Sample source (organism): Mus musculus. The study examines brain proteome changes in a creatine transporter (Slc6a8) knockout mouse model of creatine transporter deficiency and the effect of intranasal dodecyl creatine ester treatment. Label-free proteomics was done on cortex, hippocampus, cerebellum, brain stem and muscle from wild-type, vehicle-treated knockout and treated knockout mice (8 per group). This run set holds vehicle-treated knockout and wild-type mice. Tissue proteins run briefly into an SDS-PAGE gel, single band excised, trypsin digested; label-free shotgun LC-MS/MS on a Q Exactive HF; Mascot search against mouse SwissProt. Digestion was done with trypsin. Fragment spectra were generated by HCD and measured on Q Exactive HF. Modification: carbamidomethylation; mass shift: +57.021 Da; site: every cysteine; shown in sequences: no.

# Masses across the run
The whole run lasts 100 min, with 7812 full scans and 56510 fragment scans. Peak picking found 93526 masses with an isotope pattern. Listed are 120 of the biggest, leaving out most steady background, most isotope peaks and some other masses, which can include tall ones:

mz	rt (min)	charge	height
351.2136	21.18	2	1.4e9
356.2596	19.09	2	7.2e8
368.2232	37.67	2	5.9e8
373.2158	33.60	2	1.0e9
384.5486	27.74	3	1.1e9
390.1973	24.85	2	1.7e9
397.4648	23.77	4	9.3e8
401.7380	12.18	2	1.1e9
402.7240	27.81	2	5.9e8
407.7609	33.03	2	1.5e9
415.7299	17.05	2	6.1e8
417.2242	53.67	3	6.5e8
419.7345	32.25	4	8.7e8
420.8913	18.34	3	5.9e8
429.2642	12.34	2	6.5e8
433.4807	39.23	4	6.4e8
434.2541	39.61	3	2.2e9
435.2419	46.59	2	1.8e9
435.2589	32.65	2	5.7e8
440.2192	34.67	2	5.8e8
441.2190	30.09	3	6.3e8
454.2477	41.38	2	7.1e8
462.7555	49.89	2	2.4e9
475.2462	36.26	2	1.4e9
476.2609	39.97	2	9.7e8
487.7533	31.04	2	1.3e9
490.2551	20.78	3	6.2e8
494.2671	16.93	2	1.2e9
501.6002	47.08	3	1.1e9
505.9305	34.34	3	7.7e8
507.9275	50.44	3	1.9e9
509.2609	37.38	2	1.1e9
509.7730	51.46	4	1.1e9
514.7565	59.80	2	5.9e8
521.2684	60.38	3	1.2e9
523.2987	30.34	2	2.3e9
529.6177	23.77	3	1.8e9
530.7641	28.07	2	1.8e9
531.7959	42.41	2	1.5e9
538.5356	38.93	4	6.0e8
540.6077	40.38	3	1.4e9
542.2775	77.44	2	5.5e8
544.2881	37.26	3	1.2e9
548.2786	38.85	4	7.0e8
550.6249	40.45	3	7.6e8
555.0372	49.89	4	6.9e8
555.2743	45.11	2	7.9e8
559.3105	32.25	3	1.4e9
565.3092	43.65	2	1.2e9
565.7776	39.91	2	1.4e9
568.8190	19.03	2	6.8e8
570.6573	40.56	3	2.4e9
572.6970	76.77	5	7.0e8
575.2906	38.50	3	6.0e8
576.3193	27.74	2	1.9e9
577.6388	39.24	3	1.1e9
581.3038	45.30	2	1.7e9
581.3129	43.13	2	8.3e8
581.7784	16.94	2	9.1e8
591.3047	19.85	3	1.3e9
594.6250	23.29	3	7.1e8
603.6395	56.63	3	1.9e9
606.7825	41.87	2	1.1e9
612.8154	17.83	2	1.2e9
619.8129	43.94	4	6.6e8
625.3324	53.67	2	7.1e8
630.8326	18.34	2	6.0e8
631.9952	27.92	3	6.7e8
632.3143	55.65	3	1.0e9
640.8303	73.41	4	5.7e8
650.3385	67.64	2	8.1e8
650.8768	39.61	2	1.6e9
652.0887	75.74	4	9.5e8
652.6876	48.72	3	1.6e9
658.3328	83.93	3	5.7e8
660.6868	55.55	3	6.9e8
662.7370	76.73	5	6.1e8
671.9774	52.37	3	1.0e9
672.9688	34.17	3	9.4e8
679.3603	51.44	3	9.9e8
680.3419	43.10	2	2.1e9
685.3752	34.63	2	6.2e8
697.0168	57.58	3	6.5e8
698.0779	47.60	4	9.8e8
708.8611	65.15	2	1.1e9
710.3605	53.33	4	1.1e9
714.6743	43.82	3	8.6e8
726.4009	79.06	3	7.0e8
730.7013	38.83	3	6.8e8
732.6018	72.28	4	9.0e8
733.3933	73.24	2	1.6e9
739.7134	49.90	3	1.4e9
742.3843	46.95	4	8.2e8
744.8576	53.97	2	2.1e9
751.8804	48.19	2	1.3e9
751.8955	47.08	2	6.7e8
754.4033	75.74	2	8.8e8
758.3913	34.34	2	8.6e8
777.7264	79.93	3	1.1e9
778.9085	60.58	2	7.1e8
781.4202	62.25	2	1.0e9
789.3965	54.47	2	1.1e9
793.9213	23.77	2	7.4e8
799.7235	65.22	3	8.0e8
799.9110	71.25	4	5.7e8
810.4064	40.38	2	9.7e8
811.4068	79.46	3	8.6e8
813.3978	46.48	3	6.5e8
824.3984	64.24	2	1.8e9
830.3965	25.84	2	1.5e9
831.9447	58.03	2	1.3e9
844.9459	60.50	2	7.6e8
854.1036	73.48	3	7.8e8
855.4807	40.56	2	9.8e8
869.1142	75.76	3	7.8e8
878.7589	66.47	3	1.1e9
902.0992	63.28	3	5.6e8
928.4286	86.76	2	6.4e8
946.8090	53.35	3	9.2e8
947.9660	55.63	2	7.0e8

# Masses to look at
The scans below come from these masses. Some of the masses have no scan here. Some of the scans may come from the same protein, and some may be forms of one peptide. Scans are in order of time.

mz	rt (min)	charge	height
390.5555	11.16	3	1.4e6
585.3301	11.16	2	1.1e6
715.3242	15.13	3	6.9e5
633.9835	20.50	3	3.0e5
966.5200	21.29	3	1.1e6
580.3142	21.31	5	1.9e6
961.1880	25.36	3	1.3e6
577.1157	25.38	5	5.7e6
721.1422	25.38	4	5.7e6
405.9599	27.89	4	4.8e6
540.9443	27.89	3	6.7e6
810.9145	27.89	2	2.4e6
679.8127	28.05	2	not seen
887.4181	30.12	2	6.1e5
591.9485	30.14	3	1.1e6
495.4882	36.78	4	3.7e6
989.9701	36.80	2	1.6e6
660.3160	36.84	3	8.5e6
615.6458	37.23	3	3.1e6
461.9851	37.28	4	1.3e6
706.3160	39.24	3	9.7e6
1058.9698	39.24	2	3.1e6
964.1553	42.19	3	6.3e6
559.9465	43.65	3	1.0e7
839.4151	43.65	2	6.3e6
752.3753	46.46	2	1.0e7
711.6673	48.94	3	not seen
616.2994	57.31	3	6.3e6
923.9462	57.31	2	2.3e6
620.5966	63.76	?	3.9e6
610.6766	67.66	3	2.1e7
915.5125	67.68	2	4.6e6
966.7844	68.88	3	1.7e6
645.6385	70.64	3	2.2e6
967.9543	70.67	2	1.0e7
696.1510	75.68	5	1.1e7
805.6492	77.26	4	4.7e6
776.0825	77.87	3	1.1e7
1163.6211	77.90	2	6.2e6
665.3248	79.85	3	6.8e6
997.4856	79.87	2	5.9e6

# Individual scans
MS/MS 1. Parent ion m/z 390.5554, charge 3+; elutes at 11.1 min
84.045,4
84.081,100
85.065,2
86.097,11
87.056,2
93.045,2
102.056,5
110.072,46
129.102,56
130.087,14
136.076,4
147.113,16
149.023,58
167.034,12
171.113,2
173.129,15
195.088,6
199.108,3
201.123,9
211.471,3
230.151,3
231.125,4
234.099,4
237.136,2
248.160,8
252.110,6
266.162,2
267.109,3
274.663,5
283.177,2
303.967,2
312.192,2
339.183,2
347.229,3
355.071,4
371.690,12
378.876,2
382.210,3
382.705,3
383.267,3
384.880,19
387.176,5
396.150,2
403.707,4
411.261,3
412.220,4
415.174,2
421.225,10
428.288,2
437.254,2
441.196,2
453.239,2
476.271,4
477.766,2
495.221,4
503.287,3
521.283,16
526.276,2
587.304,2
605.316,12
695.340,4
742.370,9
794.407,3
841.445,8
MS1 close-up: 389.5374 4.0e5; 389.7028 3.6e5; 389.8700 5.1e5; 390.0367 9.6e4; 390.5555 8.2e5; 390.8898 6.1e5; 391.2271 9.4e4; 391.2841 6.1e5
Likeliest peptide: KSIVHEEVTK
Confidence: confident, 99%
Alternative assignments: nothing close
From: Titin (Ttn, A2ASS6)
Peaks accounted for:
84.045: Imm-E-18
84.081: Imm-K-17
86.097: Imm-L/I
102.056: Imm-E
110.072: Imm-H
129.102: y1-18
130.087: y1-17
147.113: y1
199.108: b2-17
230.151: y2-18
248.160: y2
274.663: b5-17(2+)
283.177: b5(2+)
312.192: b3-17
339.183: b6-17(2+)
347.229: y3
371.690: y6(2+)
384.880: parent-17(3+)
396.150: int(HEE)
403.707: b7-17(2+)
411.261: b4-17
412.220: b7(2+)
421.225: y7(2+)
428.288: b4
437.254: int(SIVH)
453.239: b8-17(2+)
476.271: y4
477.766: y8(2+)
495.221: int(VHEE)
521.283: y9(2+)
587.304: y5-18
605.316: y5
742.370: y6
841.445: y7

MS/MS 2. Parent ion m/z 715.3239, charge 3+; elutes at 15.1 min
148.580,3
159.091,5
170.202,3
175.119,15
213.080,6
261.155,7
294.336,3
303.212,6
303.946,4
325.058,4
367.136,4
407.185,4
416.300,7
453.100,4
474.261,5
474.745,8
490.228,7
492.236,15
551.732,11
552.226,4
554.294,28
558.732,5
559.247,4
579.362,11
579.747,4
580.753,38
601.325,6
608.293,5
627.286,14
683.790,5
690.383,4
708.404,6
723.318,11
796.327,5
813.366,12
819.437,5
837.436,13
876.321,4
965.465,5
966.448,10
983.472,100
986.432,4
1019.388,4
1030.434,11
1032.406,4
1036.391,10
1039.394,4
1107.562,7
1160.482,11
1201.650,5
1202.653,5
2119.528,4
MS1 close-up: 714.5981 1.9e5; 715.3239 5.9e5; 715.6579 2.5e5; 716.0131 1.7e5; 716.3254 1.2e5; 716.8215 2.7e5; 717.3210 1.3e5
Likeliest peptide: unidentified

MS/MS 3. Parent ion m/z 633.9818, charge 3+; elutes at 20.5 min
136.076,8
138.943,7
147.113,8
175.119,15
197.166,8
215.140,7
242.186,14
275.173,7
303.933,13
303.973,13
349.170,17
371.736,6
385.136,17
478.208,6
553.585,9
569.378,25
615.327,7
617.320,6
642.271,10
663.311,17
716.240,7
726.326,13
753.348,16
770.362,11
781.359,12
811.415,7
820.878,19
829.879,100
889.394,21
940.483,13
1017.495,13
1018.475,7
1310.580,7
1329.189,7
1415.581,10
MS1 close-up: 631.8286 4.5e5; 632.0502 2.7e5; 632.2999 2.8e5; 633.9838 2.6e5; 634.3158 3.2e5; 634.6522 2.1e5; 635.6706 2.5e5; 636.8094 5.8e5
Likeliest peptide: IKPGDDEKKYTFESDK
Confidence: confident, 99%
Alternative assignments: nothing close
From: Titin (Ttn, A2ASS6)
Peaks accounted for:
136.076: Imm-Y
147.113: y1
242.186: b2
349.170: y3
385.136: int(PGDD)
478.208: y4
553.585: y14(3+)
642.271: int(PGDDEK)
726.326: y6
781.359: y13(2+)
820.878: y14-18(2+)
829.879: y14(2+)
889.394: y7
1017.495: y8

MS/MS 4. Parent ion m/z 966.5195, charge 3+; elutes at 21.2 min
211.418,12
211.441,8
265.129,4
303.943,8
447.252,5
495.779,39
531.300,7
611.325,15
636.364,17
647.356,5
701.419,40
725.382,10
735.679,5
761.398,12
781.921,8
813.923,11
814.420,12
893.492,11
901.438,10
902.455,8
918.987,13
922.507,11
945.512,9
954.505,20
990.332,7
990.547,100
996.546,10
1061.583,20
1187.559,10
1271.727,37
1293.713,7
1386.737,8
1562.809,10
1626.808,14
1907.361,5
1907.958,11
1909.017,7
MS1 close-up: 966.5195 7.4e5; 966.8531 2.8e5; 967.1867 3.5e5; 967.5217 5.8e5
Likeliest peptide: GTGKPSRPSKPTVAM[+15.9949]DPIAPPGKPQNPR
Confidence: probable, 90%
Alternative assignments: nothing close
From: Titin (Ttn, A2ASS6)
Peaks accounted for:
447.252: y8(2+)
495.779: y9(2+)
531.300: y10(2+)
611.325: y5
636.364: y12(2+)
647.356: b13(2+)
813.923: b16(2+)
814.420: b16(2+) iso1
893.492: y8
918.987: b18(2+)
945.512: b19-18(2+)
954.505: b19(2+)
990.547: y9
996.546: b10
1061.583: y10
1271.727: y12
1293.713: b13
1386.737: y13
1626.808: b16

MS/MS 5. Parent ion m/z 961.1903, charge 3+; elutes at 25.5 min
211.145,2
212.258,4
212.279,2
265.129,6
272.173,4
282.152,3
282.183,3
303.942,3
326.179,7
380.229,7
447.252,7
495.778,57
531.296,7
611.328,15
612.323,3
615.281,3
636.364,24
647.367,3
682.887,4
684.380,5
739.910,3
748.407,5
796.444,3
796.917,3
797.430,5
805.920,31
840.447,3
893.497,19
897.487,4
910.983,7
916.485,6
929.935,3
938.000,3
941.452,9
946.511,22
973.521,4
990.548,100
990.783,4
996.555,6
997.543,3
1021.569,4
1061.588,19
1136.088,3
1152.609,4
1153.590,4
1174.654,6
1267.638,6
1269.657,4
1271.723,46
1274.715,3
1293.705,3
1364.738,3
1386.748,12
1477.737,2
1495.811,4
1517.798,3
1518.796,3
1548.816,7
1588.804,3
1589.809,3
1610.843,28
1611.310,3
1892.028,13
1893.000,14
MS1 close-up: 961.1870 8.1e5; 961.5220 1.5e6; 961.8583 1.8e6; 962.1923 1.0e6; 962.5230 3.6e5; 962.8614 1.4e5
Compared with scan 4, the neutral mass is about 15.99 Da lighter. Shared peaks include scan 4's y8(2+), y9, y9(2+), y10, y10(2+), y12, y12(2+) and y13. Shifted by that mass, divided by the ion's charge: that scan's b16 to 1610.843, b16(2+) to 805.920, b18(2+) to 910.983, b19(2+) to 946.511.
Likeliest peptide: GTGKPSRPSKPTVAMDPIAPPGKPQNPR
Confidence: probable, 90%
Alternative assignments: nothing close
From: Titin (Ttn, A2ASS6)
Peaks accounted for:
211.145: int(PI)
272.173: y2
282.183: int(PIA)
326.179: b4-18
380.229: int(PPGK)
447.252: y8(2+)
495.778: y9(2+)
531.296: y10(2+)
611.328: y5
615.281: int(PTVAMD)
636.364: y12(2+)
647.367: b13(2+)
682.887: b14(2+)
684.380: b7
748.407: b15(2+)
796.444: y7
796.917: b16-18(2+)
805.920: b16(2+)
893.497: y8
910.983: b18(2+)
938.000: b19-17(2+)
946.511: b19(2+)
973.521: y9-17
990.548: y9
996.555: b10
1061.588: y10
1271.723: y12
1386.748: y13
1495.811: b15
1517.798: y14
1518.796: y14 iso1
1610.843: b16
1892.028: b19

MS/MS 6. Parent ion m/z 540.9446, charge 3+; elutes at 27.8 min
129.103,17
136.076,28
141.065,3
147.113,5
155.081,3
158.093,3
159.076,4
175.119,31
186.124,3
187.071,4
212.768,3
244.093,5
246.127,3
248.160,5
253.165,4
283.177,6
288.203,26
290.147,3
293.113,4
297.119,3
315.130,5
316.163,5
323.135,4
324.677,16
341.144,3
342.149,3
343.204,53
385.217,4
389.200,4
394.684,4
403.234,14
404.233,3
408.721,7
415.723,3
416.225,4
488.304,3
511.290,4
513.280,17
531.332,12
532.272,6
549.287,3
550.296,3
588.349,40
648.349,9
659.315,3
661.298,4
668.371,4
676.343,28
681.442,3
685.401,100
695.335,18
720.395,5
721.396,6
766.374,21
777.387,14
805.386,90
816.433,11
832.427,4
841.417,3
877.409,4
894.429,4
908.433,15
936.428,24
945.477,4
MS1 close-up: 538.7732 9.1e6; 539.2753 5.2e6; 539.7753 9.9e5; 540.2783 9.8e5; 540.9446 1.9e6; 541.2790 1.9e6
Likeliest peptide: IRDQYEMPGKLDR
Confidence: confident, 99%
Alternative assignments: nothing close
From: Titin (Ttn, A2ASS6)
Peaks accounted for:
136.076: Imm-Y
155.081: int(PG)
158.093: y1-17
175.119: y1
186.124: int(GK)
244.093: int(DQ)
253.165: b2-17
283.177: int(PGK)
290.147: y2
293.113: int(YE)
343.204: y6(2+)
385.217: b3
394.684: b6-17(2+)
403.234: y3
408.721: y7(2+)
511.290: int(PGKLD)
513.280: b4
531.332: y4
588.349: y5
648.349: a5
659.315: b5-17
668.371: y6-17
676.343: b5
685.401: y6
777.387: a6
805.386: b6
816.433: y7
908.433: a7
936.428: b7
945.477: y8

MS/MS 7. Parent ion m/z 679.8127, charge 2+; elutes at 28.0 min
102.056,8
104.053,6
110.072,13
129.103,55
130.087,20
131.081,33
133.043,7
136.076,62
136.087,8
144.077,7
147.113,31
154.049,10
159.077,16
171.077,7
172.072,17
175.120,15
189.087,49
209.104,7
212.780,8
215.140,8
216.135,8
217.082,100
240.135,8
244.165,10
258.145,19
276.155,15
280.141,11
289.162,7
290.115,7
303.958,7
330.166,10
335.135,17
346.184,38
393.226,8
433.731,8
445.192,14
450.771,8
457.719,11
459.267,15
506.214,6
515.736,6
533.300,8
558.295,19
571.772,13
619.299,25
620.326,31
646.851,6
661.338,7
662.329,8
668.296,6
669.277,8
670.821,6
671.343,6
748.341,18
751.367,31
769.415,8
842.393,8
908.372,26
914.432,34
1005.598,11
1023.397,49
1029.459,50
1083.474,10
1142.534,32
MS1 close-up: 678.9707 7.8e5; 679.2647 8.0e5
Likeliest peptide: SELDYMSKEEK
Confidence: confident, 99%
Alternative assignments: nothing close
From: Titin (Ttn, A2ASS6)
Peaks accounted for:
102.056: Imm-E
104.053: Imm-M
129.103: y1-18
130.087: y1-17
136.076: Imm-Y
147.113: y1
189.087: a2
216.135: int(SK)
217.082: b2
258.145: y2-18
276.155: y2
330.166: b3
445.192: b4
457.719: y7(2+)
533.300: y4
571.772: y9(2+)
620.326: y5
751.367: y6
914.432: y7
1029.459: y8
1083.474: b9
1142.534: y9

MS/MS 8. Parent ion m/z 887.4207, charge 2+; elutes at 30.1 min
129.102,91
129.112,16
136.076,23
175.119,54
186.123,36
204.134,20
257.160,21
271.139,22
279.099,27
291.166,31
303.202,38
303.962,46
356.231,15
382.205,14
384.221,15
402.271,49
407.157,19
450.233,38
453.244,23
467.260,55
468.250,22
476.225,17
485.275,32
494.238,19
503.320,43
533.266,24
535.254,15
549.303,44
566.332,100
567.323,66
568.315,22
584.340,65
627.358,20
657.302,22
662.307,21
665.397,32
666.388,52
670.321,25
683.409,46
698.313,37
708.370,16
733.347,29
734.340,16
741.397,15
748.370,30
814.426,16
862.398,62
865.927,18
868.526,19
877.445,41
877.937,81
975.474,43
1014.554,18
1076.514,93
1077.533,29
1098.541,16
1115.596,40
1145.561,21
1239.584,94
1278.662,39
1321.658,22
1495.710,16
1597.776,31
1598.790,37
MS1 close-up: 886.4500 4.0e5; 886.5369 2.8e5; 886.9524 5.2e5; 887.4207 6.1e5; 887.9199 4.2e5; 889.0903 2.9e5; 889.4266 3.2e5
Likeliest peptide: YDAGKYTIEAENQSGK
Confidence: confident, 99%
Alternative assignments: nothing close
From: Titin (Ttn, A2ASS6)
Peaks accounted for:
129.102: y1-18
136.076: Imm-Y
186.123: y2-18
204.134: y2
257.160: int(AGK)
279.099: b2
291.166: y3
407.157: b4
450.233: int(GKYT)
533.266: y5
535.254: b5
662.307: y6
670.321: a6
698.313: b6
733.347: y7
748.370: y14(2+)
862.398: y8
975.474: y9
1076.514: y10
1239.584: y11
1495.710: y14
Looks chimeric with: ENLHYTTVADRPDIK [z=2] - b4 494.238, b5 657.302, y9 1014.554, y11 1278.662

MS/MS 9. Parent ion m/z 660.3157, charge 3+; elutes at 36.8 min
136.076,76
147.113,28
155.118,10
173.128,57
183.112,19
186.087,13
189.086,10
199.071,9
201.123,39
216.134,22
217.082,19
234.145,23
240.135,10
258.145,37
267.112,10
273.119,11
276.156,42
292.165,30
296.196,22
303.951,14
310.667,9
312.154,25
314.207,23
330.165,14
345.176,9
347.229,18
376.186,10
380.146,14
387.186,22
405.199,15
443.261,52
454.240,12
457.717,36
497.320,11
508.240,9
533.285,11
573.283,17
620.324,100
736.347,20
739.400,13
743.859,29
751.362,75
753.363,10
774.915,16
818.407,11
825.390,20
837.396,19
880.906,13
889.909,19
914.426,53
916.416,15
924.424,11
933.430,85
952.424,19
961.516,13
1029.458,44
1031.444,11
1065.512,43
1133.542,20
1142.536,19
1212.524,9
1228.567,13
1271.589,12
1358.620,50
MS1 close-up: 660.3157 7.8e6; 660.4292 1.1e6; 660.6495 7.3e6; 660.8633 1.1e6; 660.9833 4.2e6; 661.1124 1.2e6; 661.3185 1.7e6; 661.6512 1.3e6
Relative to scan 7, the neutral mass is about 620.31 Da heavier. Shared peaks include scan 7's y1, y2, y5, y6, y7, y7(2+), y8 and y9. Moved by the same mass: scan 7's b2 to 837.396 (b7 here), b4 to 1065.512 (b9 here).
Likeliest peptide: LSEYKSELDYMSKEEK
Confidence: confident, 99%
Alternative assignments: nothing close
From: Titin (Ttn, A2ASS6)
Peaks accounted for:
136.076: Imm-Y
147.113: y1
173.128: a2
183.112: b2-18
189.086: int(SE-28)
199.071: int(SE-18)
201.123: b2
216.134: int(KS)
217.082: int(SE)
258.145: y2-18
276.156: y2
292.165: int(YK)
310.667: y5(2+)
312.154: b3-18
330.165: b3
345.176: int(KSE)
376.186: y6(2+)
380.146: int(SEY)
387.186: y3-18
405.199: y3
457.717: y7(2+)
508.240: int(SEYK)
533.285: y4
620.324: y5
743.859: y12(2+)
751.362: y6
825.390: y13(2+)
837.396: b7
880.906: y14-18(2+)
889.909: y14(2+)
914.426: y7
924.424: y15-18(2+)
933.430: y15(2+)
1029.458: y8
1065.512: b9
1142.536: y9
1228.567: b10
1271.589: y10
1358.620: y11

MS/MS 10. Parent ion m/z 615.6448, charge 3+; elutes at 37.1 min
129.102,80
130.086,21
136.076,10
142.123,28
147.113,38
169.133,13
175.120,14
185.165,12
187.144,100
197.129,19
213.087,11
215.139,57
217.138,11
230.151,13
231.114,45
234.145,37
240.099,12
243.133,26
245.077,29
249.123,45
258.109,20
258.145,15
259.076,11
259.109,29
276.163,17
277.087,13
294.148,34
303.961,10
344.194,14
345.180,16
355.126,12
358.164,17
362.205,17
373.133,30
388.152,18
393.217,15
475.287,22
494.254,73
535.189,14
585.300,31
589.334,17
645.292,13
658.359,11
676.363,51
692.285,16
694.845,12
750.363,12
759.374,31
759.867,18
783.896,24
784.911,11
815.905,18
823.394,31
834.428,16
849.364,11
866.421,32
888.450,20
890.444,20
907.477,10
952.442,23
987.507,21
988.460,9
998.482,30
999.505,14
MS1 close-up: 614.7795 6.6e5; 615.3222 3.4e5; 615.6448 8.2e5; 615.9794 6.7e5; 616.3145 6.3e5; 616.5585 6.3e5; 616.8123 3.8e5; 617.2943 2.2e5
Likeliest peptide: ITIENTEHYTHLVM[+15.9949]K
Confidence: confident, 99%
Alternative assignments: nothing close
From: Titin (Ttn, A2ASS6)
Peaks accounted for:
129.102: y1-18
130.086: y1-17
136.076: Imm-Y
147.113: y1
187.144: a2
197.129: b2-18
215.139: b2
230.151: y2-64
294.148: y2
393.217: y3
694.845: y11(2+)
750.363: y12-18(2+)
783.896: y13-64(2+)
815.905: y13(2+)
834.428: y14-64(2+)
866.421: y14(2+)
890.444: y7-17
907.477: y7
Looks chimeric with: EFEM[+15.9949]SNLQSK [z=2] - y2 234.145, y3 362.205, y4 475.287, y5 589.334, y6 676.363, y7 823.394, y8 952.442

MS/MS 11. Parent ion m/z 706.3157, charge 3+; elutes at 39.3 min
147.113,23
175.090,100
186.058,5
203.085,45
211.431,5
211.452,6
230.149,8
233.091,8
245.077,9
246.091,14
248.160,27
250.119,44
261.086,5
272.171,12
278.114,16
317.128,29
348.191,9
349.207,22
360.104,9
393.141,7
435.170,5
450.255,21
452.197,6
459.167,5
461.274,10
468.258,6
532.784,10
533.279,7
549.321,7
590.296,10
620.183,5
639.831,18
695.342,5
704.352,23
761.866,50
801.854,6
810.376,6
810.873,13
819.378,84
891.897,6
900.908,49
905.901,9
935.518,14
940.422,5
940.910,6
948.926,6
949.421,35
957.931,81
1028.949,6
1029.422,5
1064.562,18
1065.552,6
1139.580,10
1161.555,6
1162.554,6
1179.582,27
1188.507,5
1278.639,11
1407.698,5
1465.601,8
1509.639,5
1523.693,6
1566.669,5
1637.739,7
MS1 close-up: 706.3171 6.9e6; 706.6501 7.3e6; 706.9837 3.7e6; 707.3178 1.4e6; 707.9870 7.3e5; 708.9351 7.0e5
Likeliest peptide: AMNYDDEVDETREVTTTK
Confidence: confident, 99%
Alternative assignments: nothing close
From: Titin (Ttn, A2ASS6)
Peaks accounted for:
147.113: y1
175.090: a2
203.085: b2
230.149: y2-18
245.077: int(DE)
246.091: int(MN)
248.160: y2
250.119: int(NY-28)
278.114: int(NY)
317.128: b3
349.207: y3
360.104: int(DDE)
393.141: int(NYD)
450.255: y4
468.258: y8(2+)
532.784: y9(2+)
549.321: y5
590.296: y10(2+)
639.831: y11(2+)
695.342: y12-18(2+)
704.352: y12(2+)
761.866: y13(2+)
810.376: y14-18(2+)
810.873: y14-17(2+)
819.378: y14(2+)
891.897: y15-18(2+)
900.908: y15(2+)
935.518: y8
948.926: y16-18(2+)
949.421: y16-17(2+)
957.931: y16(2+)
1064.562: y9
1162.554: y10-17
1179.582: y10
1278.639: y11
1407.698: y12
1637.739: y14

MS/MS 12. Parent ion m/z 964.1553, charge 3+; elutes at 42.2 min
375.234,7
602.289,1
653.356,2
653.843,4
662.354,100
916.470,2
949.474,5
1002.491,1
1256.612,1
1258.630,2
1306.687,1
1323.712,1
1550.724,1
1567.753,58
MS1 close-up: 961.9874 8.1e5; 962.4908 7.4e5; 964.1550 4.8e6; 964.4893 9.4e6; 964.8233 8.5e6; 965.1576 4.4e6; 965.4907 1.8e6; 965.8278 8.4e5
Likeliest peptide: ASEASRPIMAQNPVDPPGRPEVTDVTR
Confidence: possible, 60%
Alternative assignments: nothing close
From: Titin (Ttn, A2ASS6), if the peptide is right
Peaks accounted for:
375.234: y3
602.289: b6
653.356: y12-18(2+)
653.843: y12-17(2+)
662.354: y12(2+)
916.470: y8
1256.612: b12
1258.630: b24(2+)
1306.687: y12-17
1323.712: y12
1550.724: b15-17
1567.753: b15

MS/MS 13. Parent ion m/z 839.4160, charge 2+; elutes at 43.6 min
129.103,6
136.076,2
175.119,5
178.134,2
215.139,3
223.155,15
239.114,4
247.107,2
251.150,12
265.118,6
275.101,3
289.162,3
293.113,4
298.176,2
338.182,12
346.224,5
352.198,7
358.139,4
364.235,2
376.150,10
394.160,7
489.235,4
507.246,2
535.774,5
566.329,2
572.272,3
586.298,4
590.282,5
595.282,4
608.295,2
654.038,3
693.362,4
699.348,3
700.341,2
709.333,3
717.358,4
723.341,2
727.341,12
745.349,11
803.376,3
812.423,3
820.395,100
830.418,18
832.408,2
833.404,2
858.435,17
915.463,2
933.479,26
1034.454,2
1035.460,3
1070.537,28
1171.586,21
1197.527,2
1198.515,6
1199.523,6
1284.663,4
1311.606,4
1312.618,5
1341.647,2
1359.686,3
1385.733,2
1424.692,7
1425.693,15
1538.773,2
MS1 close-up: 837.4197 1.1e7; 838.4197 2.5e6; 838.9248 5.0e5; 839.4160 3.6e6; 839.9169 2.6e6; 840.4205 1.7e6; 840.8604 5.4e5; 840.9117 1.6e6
Likeliest peptide: EYTLTHLPQGAEYR
Confidence: confident, 99%
Alternative assignments: nothing close
From: Titin (Ttn, A2ASS6)
Peaks accounted for:
136.076: Imm-Y
175.119: y1
215.139: int(TL)
223.155: int(HL-28)
239.114: int(TH)
251.150: int(HL)
265.118: a2
275.101: b2-18
293.113: b2
338.182: y2
352.198: int(LTH)
376.150: b3-18
394.160: b3
489.235: b4-18
507.246: b4
535.774: y9(2+)
586.298: y10(2+)
590.282: b5-18
595.282: y5
608.295: b5
693.362: y12(2+)
717.358: a6
723.341: y6
727.341: b6-18
745.349: b6
803.376: y7-17
820.395: y7
830.418: parent-18(2+)
858.435: b7
915.463: y8-18
933.479: y8
1070.537: y9
1171.586: y10
1284.663: y11

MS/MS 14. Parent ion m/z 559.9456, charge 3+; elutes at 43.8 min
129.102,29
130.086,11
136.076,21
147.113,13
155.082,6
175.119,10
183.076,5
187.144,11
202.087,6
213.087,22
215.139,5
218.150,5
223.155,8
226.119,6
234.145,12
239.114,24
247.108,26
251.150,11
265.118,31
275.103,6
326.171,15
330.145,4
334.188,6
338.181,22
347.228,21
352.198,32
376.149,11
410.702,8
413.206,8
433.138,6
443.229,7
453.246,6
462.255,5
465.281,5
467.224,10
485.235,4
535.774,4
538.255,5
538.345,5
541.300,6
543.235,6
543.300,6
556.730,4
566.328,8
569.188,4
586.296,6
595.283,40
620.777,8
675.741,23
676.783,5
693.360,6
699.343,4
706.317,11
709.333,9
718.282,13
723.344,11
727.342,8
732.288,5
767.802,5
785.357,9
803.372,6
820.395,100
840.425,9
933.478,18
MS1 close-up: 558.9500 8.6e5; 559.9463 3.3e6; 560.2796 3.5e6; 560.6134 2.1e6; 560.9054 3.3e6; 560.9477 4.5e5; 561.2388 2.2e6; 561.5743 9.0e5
The same neutral mass as scan 13, at another charge and at about the same time. Shared peaks include that scan's y2, y5, y6, y7, y8, y9(2+), y10(2+) and y12(2+).
Likeliest peptide: EYTLTHLPQGAEYR
Confidence: confident, 99%
Alternative assignments: nothing close
From: Titin (Ttn, A2ASS6)
Peaks accounted for:
136.076: Imm-Y
175.119: y1
187.144: int(TL-28)
215.139: int(TL)
223.155: int(HL-28)
226.119: int(PQ)
239.114: int(TH)
251.150: int(HL)
265.118: a2
275.103: b2-18
334.188: int(LTH-18)
338.181: y2
352.198: int(LTH)
376.149: b3-18
410.702: y7(2+)
453.246: int(TLTH)
465.281: int(LTHL)
467.224: y3
535.774: y9(2+)
586.296: y10(2+)
595.283: y5
693.360: y12(2+)
706.317: y6-17
723.344: y6
727.342: b6-18
803.372: y7-17
820.395: y7
840.425: b7-18
933.478: y8

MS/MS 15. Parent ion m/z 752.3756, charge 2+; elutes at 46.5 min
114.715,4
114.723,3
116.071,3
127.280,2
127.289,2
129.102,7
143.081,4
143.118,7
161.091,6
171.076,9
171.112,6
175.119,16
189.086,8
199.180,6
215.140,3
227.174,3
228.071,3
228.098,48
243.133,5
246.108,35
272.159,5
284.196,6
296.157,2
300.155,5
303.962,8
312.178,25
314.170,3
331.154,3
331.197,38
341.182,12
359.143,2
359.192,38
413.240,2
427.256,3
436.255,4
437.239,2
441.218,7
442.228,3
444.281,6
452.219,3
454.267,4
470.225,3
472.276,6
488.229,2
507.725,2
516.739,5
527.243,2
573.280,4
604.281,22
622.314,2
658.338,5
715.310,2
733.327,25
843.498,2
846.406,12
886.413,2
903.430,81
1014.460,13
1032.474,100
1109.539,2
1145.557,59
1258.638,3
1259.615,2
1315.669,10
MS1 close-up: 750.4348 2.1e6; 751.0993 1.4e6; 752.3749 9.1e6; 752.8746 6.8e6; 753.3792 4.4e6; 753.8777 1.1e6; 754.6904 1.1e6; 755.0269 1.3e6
Likeliest peptide: STGLIEGLEYEHR
Confidence: confident, 99%
Alternative assignments: nothing close
From: Titin (Ttn, A2ASS6)
Peaks accounted for:
143.118: int(GL-28)
161.091: a2
171.076: b2-18
171.112: int(GL)
175.119: y1
189.086: b2
199.180: int(LI-28)
215.140: int(IE-28)
227.174: int(LI)
228.098: b3-18
243.133: int(IE)
246.108: b3
272.159: int(TGL)
284.196: int(GLI)
300.155: int(IEG)
312.178: y2
331.197: a4
341.182: b4-18
359.192: b4
413.240: int(GLIE)
441.218: y3
444.281: a5
452.219: y7(2+)
454.267: b5-18
472.276: b5
516.739: y8(2+)
573.280: y9(2+)
604.281: y4
658.338: b7
715.310: y5-18
733.327: y5
846.406: y6
903.430: y7
1014.460: y8-18
1032.474: y8
1145.557: y9
1258.638: y10
1315.669: y11

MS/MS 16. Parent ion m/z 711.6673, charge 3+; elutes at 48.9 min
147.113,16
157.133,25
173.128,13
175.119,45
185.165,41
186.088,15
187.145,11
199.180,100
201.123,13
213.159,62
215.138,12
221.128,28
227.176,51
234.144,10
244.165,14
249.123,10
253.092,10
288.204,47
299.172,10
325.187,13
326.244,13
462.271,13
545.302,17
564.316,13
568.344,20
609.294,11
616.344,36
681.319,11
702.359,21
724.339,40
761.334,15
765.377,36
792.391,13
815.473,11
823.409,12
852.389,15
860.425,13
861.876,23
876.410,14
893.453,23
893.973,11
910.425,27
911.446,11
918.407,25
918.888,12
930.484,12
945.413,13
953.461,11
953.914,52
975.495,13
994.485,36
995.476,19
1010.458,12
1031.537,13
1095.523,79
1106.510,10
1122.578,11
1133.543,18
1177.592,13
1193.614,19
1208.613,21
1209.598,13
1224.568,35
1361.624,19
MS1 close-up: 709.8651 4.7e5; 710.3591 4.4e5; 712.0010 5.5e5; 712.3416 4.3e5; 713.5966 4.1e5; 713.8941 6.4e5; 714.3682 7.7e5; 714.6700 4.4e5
Likeliest peptide: LLANAECHEGQSVCFEIR
Confidence: confident, 99%
Alternative assignments: nothing close
From: Titin (Ttn, A2ASS6)
Peaks accounted for:
175.119: y1
186.088: int(AN)
199.180: a2
227.176: b2
288.204: y2
299.172: int(LAN)
564.316: y4
681.319: y11(2+)
724.339: y5
761.334: y12(2+)
823.409: y6
953.914: y16(2+)
1010.458: y17(2+)
1095.523: y9
1224.568: y10
1361.624: y11

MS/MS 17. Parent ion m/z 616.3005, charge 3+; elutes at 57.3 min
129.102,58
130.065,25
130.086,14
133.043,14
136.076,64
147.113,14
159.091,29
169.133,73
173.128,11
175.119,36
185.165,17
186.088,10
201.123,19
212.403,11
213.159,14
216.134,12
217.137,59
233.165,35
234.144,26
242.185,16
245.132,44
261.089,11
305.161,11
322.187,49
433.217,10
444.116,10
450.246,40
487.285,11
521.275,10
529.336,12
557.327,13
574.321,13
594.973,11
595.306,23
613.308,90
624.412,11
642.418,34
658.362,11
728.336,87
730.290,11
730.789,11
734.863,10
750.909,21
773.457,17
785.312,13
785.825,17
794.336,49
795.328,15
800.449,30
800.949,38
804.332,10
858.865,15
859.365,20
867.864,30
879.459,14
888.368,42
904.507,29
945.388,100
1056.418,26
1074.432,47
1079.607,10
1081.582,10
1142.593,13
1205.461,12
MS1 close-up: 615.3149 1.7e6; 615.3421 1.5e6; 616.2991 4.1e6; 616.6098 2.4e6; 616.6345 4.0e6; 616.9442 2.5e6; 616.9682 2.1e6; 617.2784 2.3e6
Likeliest peptide: LKVTSLMEGCDYQFR
Confidence: confident, 98%
Alternative assignments: nothing close
From: Titin (Ttn, A2ASS6)
Peaks accounted for:
133.043: Imm-C(cam)
136.076: Imm-Y
173.128: int(VT-28)
175.119: y1
201.123: int(VT)
217.137: int(LM-28)
242.185: b2
245.132: int(LM)
261.089: int(ME)
305.161: y2-17
322.187: y2
433.217: y3-17
450.246: y3
529.336: b5
613.308: y4
624.412: b6-18
642.418: b6
728.336: y5
773.457: b7
888.368: y6
945.388: y7
1056.418: y8-18
1074.432: y8
1205.461: y9

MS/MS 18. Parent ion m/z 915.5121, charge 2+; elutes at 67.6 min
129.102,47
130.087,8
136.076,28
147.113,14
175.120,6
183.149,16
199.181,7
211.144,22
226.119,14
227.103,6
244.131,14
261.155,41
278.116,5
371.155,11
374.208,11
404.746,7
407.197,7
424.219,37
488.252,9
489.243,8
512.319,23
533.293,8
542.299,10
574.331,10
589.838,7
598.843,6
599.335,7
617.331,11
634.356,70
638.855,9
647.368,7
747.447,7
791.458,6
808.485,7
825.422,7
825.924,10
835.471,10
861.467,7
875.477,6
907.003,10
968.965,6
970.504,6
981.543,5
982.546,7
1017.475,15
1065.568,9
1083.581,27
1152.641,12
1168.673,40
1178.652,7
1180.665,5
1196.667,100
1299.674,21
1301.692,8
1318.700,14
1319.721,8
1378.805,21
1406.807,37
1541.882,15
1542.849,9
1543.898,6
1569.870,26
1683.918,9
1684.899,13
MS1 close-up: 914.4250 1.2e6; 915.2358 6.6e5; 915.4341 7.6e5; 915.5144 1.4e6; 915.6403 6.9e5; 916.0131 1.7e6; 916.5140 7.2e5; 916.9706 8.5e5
Likeliest peptide: LLERPPEFTLPLYNK
Confidence: confident, 99%
Alternative assignments: nothing close
From: Titin (Ttn, A2ASS6)
Peaks accounted for:
129.102: y1-18
130.087: y1-17
136.076: Imm-Y
147.113: y1
183.149: int(LP-28)
199.181: a2
211.144: int(LP)
227.103: int(PE)
244.131: y2-17
261.155: y2
278.116: int(YN)
374.208: int(PLY)
407.197: y3-17
424.219: y3
488.252: int(PLYN)
512.319: b4
533.293: b9-18(2+)
542.299: b9(2+)
589.838: b10-18(2+)
598.843: b10(2+)
617.331: y5-17
634.356: y5
638.855: b11-17(2+)
647.368: b11(2+)
747.447: y6
835.471: b7
907.003: parent-17(2+)
982.546: b8
1065.568: b9-18
1083.581: b9
1168.673: a10
1178.652: b10-18
1196.667: b10
1301.692: y11-17
1318.700: y11
1378.805: a12
1406.807: b12
1541.882: a13
1569.870: b13
1683.918: b14

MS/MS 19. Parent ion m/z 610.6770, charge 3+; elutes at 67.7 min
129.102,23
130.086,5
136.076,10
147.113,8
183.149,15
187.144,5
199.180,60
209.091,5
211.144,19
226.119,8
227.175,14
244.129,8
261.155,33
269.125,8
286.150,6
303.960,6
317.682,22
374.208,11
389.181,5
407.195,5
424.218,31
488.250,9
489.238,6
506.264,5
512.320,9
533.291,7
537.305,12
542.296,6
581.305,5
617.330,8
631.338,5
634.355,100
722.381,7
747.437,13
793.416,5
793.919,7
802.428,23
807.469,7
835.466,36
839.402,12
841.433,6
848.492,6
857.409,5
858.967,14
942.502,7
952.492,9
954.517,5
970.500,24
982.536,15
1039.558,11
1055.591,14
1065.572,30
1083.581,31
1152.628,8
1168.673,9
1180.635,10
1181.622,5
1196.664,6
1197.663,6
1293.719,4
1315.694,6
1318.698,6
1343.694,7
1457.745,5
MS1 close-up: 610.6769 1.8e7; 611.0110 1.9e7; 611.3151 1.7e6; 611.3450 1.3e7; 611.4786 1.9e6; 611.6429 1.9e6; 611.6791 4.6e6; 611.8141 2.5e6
The same neutral mass as scan 18, in a different charge state and at about the same time. The peaks in common include that scan's b9(2+), b10, y1, y2, y3, y5, y6 and y11.
Likeliest peptide: LLERPPEFTLPLYNK
Confidence: confident, 99%
Alternative assignments: nothing close
From: Titin (Ttn, A2ASS6)
Peaks accounted for:
129.102: y1-18
130.086: y1-17
136.076: Imm-Y
147.113: y1
183.149: int(LP-28)
199.180: a2
211.144: int(LP)
227.175: b2
244.129: y2-17
261.155: y2
286.150: int(ER)
317.682: y5(2+)
374.208: int(PLY)
407.195: y3-17
424.218: y3
488.250: int(PLYN)
512.320: b4
533.291: b9-18(2+)
537.305: y4
542.296: b9(2+)
617.330: y5-17
634.355: y5
747.437: y6
793.416: y13-18(2+)
793.919: y13-17(2+)
802.428: y13(2+)
807.469: a7
835.466: b7
848.492: y7
858.967: y14(2+)
982.536: b8
1055.591: a9
1065.572: b9-18
1083.581: b9
1168.673: a10
1196.664: b10
1197.663: b10 iso1
1293.719: b11
1318.698: y11

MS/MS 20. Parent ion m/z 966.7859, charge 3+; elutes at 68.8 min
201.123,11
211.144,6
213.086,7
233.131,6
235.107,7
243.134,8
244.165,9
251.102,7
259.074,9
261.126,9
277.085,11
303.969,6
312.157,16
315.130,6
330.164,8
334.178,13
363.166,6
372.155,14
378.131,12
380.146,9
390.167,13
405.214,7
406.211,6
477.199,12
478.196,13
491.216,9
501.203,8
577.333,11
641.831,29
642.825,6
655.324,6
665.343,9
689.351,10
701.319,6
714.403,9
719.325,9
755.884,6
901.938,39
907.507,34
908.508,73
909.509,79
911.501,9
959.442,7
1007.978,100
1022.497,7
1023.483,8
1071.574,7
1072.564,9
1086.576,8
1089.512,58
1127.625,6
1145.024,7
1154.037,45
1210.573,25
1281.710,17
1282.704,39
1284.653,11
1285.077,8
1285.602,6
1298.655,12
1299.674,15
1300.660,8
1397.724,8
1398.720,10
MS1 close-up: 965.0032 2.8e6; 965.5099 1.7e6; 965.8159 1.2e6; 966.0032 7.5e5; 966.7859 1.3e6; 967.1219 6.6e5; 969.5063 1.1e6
Likeliest peptide: VTEM[+15.9949]LEYPDYELDERYQEGVFVR via the M+2 peak
Confidence: probable, 90%
Alternative assignments: nothing close
From: Titin (Ttn, A2ASS6)
Peaks accounted for:
201.123: b2
312.157: b3-18
315.130: int(QEG)
330.164: b3
372.155: int(EM[+15.9949]L-18)
378.131: int(TEM[+15.9949])
390.167: int(EM[+15.9949]L)
477.199: b4
478.196: int(YQEG)
491.216: int(TEM[+15.9949]L)
641.831: y10(2+)
689.351: y6-17
701.319: b6-18
719.325: b6
755.884: y12(2+)
901.938: y14(2+)
959.442: y15(2+)
1007.978: y16(2+)
1089.512: y17(2+)
1145.024: y18-18(2+)
1154.037: y18(2+)
1210.573: y19(2+)

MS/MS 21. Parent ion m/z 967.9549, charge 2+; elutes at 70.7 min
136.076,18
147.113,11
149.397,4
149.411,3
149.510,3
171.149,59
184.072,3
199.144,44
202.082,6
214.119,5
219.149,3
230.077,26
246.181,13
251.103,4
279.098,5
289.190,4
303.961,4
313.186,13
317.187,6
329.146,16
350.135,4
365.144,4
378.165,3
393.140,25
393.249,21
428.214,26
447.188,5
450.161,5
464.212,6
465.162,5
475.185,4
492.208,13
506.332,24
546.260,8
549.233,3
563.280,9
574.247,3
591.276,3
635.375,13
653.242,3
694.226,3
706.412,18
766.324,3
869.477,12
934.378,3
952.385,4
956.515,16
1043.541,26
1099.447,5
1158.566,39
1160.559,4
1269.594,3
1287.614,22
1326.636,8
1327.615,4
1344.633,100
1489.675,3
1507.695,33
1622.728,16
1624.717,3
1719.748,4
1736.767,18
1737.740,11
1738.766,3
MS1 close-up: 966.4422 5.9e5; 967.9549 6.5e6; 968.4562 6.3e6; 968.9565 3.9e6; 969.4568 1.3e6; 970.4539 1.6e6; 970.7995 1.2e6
Likeliest peptide: VVNDYGEDSSYAELFVK
Confidence: confident, 99%
Alternative assignments: nothing close
From: Titin (Ttn, A2ASS6)
Peaks accounted for:
136.076: Imm-Y
147.113: y1
171.149: a2
199.144: b2
202.082: int(ND-28)
214.119: int(VN)
230.077: int(ND)
246.181: y2
251.103: int(SY)
279.098: int(DY)
313.186: b3
329.146: int(VND)
350.135: int(YGE)
393.140: int(NDY)
393.249: y3
428.214: b4
450.161: int(NDYG)
465.162: int(DYGE)
492.208: int(VNDY)
506.332: y4
563.280: a5
574.247: b5-17
591.276: b5
635.375: y5
706.412: y6
869.477: y7
956.515: y8
1043.541: y9
1158.566: y10
1269.594: y11-18
1287.614: y11
1327.615: y12-17
1344.633: y12
1489.675: y13-18
1507.695: y13
1622.728: y14
1719.748: y15-17
1736.767: y15

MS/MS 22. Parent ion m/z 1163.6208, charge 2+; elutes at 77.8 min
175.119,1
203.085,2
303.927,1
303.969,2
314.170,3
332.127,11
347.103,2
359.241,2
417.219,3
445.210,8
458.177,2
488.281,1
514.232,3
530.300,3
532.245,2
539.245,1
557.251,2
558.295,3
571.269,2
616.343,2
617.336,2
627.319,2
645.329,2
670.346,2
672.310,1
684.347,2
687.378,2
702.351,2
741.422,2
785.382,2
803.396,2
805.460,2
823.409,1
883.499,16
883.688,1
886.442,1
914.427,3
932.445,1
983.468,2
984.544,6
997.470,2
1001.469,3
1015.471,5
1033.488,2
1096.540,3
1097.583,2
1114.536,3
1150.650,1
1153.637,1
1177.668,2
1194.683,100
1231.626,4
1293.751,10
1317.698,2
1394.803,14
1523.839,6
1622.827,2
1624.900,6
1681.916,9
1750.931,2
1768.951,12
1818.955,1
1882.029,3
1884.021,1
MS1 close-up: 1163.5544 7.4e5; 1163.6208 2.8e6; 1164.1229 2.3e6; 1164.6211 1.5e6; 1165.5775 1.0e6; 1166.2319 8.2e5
Likeliest peptide: MAEILSGTETVPLTPVAQEALR
Confidence: confident, 99%
Alternative assignments: nothing close
From: Titin (Ttn, A2ASS6)
Peaks accounted for:
175.119: y1
203.085: b2
314.170: int(AEI)
332.127: b3
359.241: y3
417.219: a4
445.210: b4
488.281: y4
530.300: a5
558.295: b5
616.343: y5
617.336: a6
627.319: b6-18
645.329: b6
670.346: y6-17
684.347: b7-18
687.378: y6
702.351: b7
785.382: b8-18
803.396: b8
883.499: y8
914.427: b9-18
932.445: b9
984.544: y9
1015.471: b10-18
1033.488: b10
1114.536: b11-18
1177.668: y11-17
1194.683: y11
1293.751: y12
1394.803: y13
1523.839: y14
1624.900: y15
1681.916: y16
1750.931: y17-18
1768.951: y17
1882.029: y18

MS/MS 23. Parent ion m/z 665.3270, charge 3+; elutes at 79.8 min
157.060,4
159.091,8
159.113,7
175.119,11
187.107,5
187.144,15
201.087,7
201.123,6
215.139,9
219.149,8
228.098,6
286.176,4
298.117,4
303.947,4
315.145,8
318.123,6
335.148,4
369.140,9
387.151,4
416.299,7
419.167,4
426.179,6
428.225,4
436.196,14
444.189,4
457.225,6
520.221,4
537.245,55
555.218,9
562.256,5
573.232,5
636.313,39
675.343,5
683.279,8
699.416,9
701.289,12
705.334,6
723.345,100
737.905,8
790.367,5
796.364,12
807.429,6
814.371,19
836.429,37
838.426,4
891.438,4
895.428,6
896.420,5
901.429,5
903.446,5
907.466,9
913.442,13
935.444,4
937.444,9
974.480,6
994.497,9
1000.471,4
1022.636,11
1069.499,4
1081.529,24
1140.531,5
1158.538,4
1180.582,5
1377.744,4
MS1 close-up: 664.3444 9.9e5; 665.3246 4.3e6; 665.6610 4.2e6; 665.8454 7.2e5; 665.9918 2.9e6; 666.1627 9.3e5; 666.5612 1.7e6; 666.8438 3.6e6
Likeliest peptide: EGAEWQLVSSAISVTTCR
Confidence: confident, 99%
Alternative assignments: nothing close
From: Titin (Ttn, A2ASS6)
Peaks accounted for:
159.091: Imm-W
159.113: int(VS-28)
175.119: y1
187.107: int(VS)
201.087: int(AE)
201.123: int(IS)
315.145: int(WQ)
318.123: y2-17
335.148: y2
369.140: b4-18
387.151: b4
419.167: y3-17
426.179: int(EWQ-18)
436.196: y3
444.189: int(EWQ)
520.221: y4-17
537.245: y4
555.218: b5-18
573.232: b5
636.313: y5
683.279: b6-18
701.289: b6
705.334: y6-18
723.345: y6
796.364: b7-18
814.371: b7
836.429: y7
895.428: b8-18
896.420: b8-17
907.466: y8
913.442: b8
994.497: y9
1000.471: b9
1069.499: b10-18
1081.529: y10
1140.531: b11-18
1158.538: b11

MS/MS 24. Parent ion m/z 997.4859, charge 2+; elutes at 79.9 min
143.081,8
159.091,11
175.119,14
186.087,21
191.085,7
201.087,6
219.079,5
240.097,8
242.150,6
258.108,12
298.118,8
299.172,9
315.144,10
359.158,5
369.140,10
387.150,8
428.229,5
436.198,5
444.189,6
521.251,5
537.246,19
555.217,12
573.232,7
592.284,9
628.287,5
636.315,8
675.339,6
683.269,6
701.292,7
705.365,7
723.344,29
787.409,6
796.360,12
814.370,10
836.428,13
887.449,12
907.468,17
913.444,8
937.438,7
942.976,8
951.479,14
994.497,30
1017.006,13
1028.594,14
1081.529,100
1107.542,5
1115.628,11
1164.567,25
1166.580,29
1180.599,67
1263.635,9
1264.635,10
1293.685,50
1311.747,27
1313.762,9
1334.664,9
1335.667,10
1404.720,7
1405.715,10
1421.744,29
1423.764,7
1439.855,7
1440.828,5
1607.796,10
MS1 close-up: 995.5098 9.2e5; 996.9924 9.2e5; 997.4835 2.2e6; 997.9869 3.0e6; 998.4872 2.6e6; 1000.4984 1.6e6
The same neutral mass as scan 23, in a different charge state and at about the same time. Shared peaks include scan 23's y3, y4, y5, y6, y7, y8, y9 and y10.
Likeliest peptide: EGAEWQLVSSAISVTTCR
Confidence: confident, 99%
Alternative assignments: nothing close
From: Titin (Ttn, A2ASS6)
Peaks accounted for:
159.091: Imm-W
175.119: y1
201.087: int(AE)
240.097: b3-18
242.150: int(QL)
258.108: b3
315.144: int(WQ)
359.158: a4
369.140: b4-18
387.150: b4
428.229: int(WQL)
436.198: y3
444.189: int(EWQ)
537.246: y4
555.217: b5-18
573.232: b5
636.315: y5
701.292: b6
723.344: y6
796.360: b7-18
814.370: b7
836.428: y7
907.468: y8
913.444: b8
994.497: y9
1081.529: y10
1180.599: y11
1293.685: y12
1404.720: y13-17
1421.744: y13
Looks chimeric with: GTGGVDTAAVGAVFDISNADR [z=2] - y6 675.339, y8 937.438, y10 1107.542, y11 1164.567, y12 1263.635, y13 1334.664, y14 1405.715

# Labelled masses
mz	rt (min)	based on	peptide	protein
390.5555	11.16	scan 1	KSIVHEEVTK	Ttn
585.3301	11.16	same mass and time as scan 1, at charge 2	KSIVHEEVTK	Ttn
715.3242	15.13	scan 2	not assigned	-
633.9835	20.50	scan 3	IKPGDDEKKYTFESDK	Ttn
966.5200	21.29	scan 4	GTGKPSRPSKPTVAM[+15.9949]DPIAPPGKPQNPR	Ttn
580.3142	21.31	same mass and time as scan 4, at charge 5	GTGKPSRPSKPTVAM[+15.9949]DPIAPPGKPQNPR	Ttn
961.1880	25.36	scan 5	GTGKPSRPSKPTVAMDPIAPPGKPQNPR	Ttn
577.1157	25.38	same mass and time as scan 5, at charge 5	GTGKPSRPSKPTVAMDPIAPPGKPQNPR	Ttn
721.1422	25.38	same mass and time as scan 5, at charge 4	GTGKPSRPSKPTVAMDPIAPPGKPQNPR	Ttn
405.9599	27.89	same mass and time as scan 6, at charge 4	IRDQYEMPGKLDR	Ttn
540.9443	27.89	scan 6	IRDQYEMPGKLDR	Ttn
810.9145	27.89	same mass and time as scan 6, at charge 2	IRDQYEMPGKLDR	Ttn
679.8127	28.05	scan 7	SELDYMSKEEK	Ttn
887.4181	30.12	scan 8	YDAGKYTIEAENQSGK	Ttn
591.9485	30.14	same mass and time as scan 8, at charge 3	YDAGKYTIEAENQSGK	Ttn
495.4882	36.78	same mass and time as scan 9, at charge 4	LSEYKSELDYMSKEEK	Ttn
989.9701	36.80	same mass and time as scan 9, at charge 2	LSEYKSELDYMSKEEK	Ttn
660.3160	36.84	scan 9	LSEYKSELDYMSKEEK	Ttn
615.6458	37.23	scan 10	ITIENTEHYTHLVM[+15.9949]K	Ttn
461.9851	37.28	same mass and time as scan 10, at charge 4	ITIENTEHYTHLVM[+15.9949]K	Ttn
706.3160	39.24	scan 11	AMNYDDEVDETREVTTTK	Ttn
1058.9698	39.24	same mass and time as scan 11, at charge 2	AMNYDDEVDETREVTTTK	Ttn
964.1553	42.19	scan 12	ASEASRPIMAQNPVDPPGRPEVTDVTR (uncertain)	Ttn, if the peptide is right
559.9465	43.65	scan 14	EYTLTHLPQGAEYR	Ttn
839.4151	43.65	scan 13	EYTLTHLPQGAEYR	Ttn
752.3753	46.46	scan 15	STGLIEGLEYEHR	Ttn
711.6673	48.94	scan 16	LLANAECHEGQSVCFEIR	Ttn
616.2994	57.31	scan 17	LKVTSLMEGCDYQFR	Ttn
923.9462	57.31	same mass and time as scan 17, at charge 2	LKVTSLMEGCDYQFR	Ttn
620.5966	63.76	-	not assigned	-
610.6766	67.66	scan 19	LLERPPEFTLPLYNK	Ttn
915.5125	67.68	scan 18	LLERPPEFTLPLYNK	Ttn
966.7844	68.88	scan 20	VTEM[+15.9949]LEYPDYELDERYQEGVFVR via the M+2 peak	Ttn
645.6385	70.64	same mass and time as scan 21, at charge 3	VVNDYGEDSSYAELFVK	Ttn
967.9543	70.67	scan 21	VVNDYGEDSSYAELFVK	Ttn
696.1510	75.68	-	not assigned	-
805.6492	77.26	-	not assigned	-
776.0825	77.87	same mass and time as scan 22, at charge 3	MAEILSGTETVPLTPVAQEALR	Ttn
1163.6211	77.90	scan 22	MAEILSGTETVPLTPVAQEALR	Ttn
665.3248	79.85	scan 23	EGAEWQLVSSAISVTTCR	Ttn
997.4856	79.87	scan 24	EGAEWQLVSSAISVTTCR	Ttn

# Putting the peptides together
- Scans 1, 3, 4, 5, 6, 7, 8, 9, 10, 11, 13, 14, 15, 16, 17, 18, 19, 20, 21, 22, 23 and 24: 18 peptides of Titin (Ttn, A2ASS6). These scans cover residues 31089-31103, 31299-31314, 31782-31794, 31802-31829, 31880-31893, 31916-31938, 32464-32478, 32556-32573, 33010-33027, 33432-33448, 33473-33487, 33518-33533, 33588-33605, 33703-33724, 33794-33806, 34004-34019 and 34807-34816 of its 35213 residues. Scan 12 may belong here too.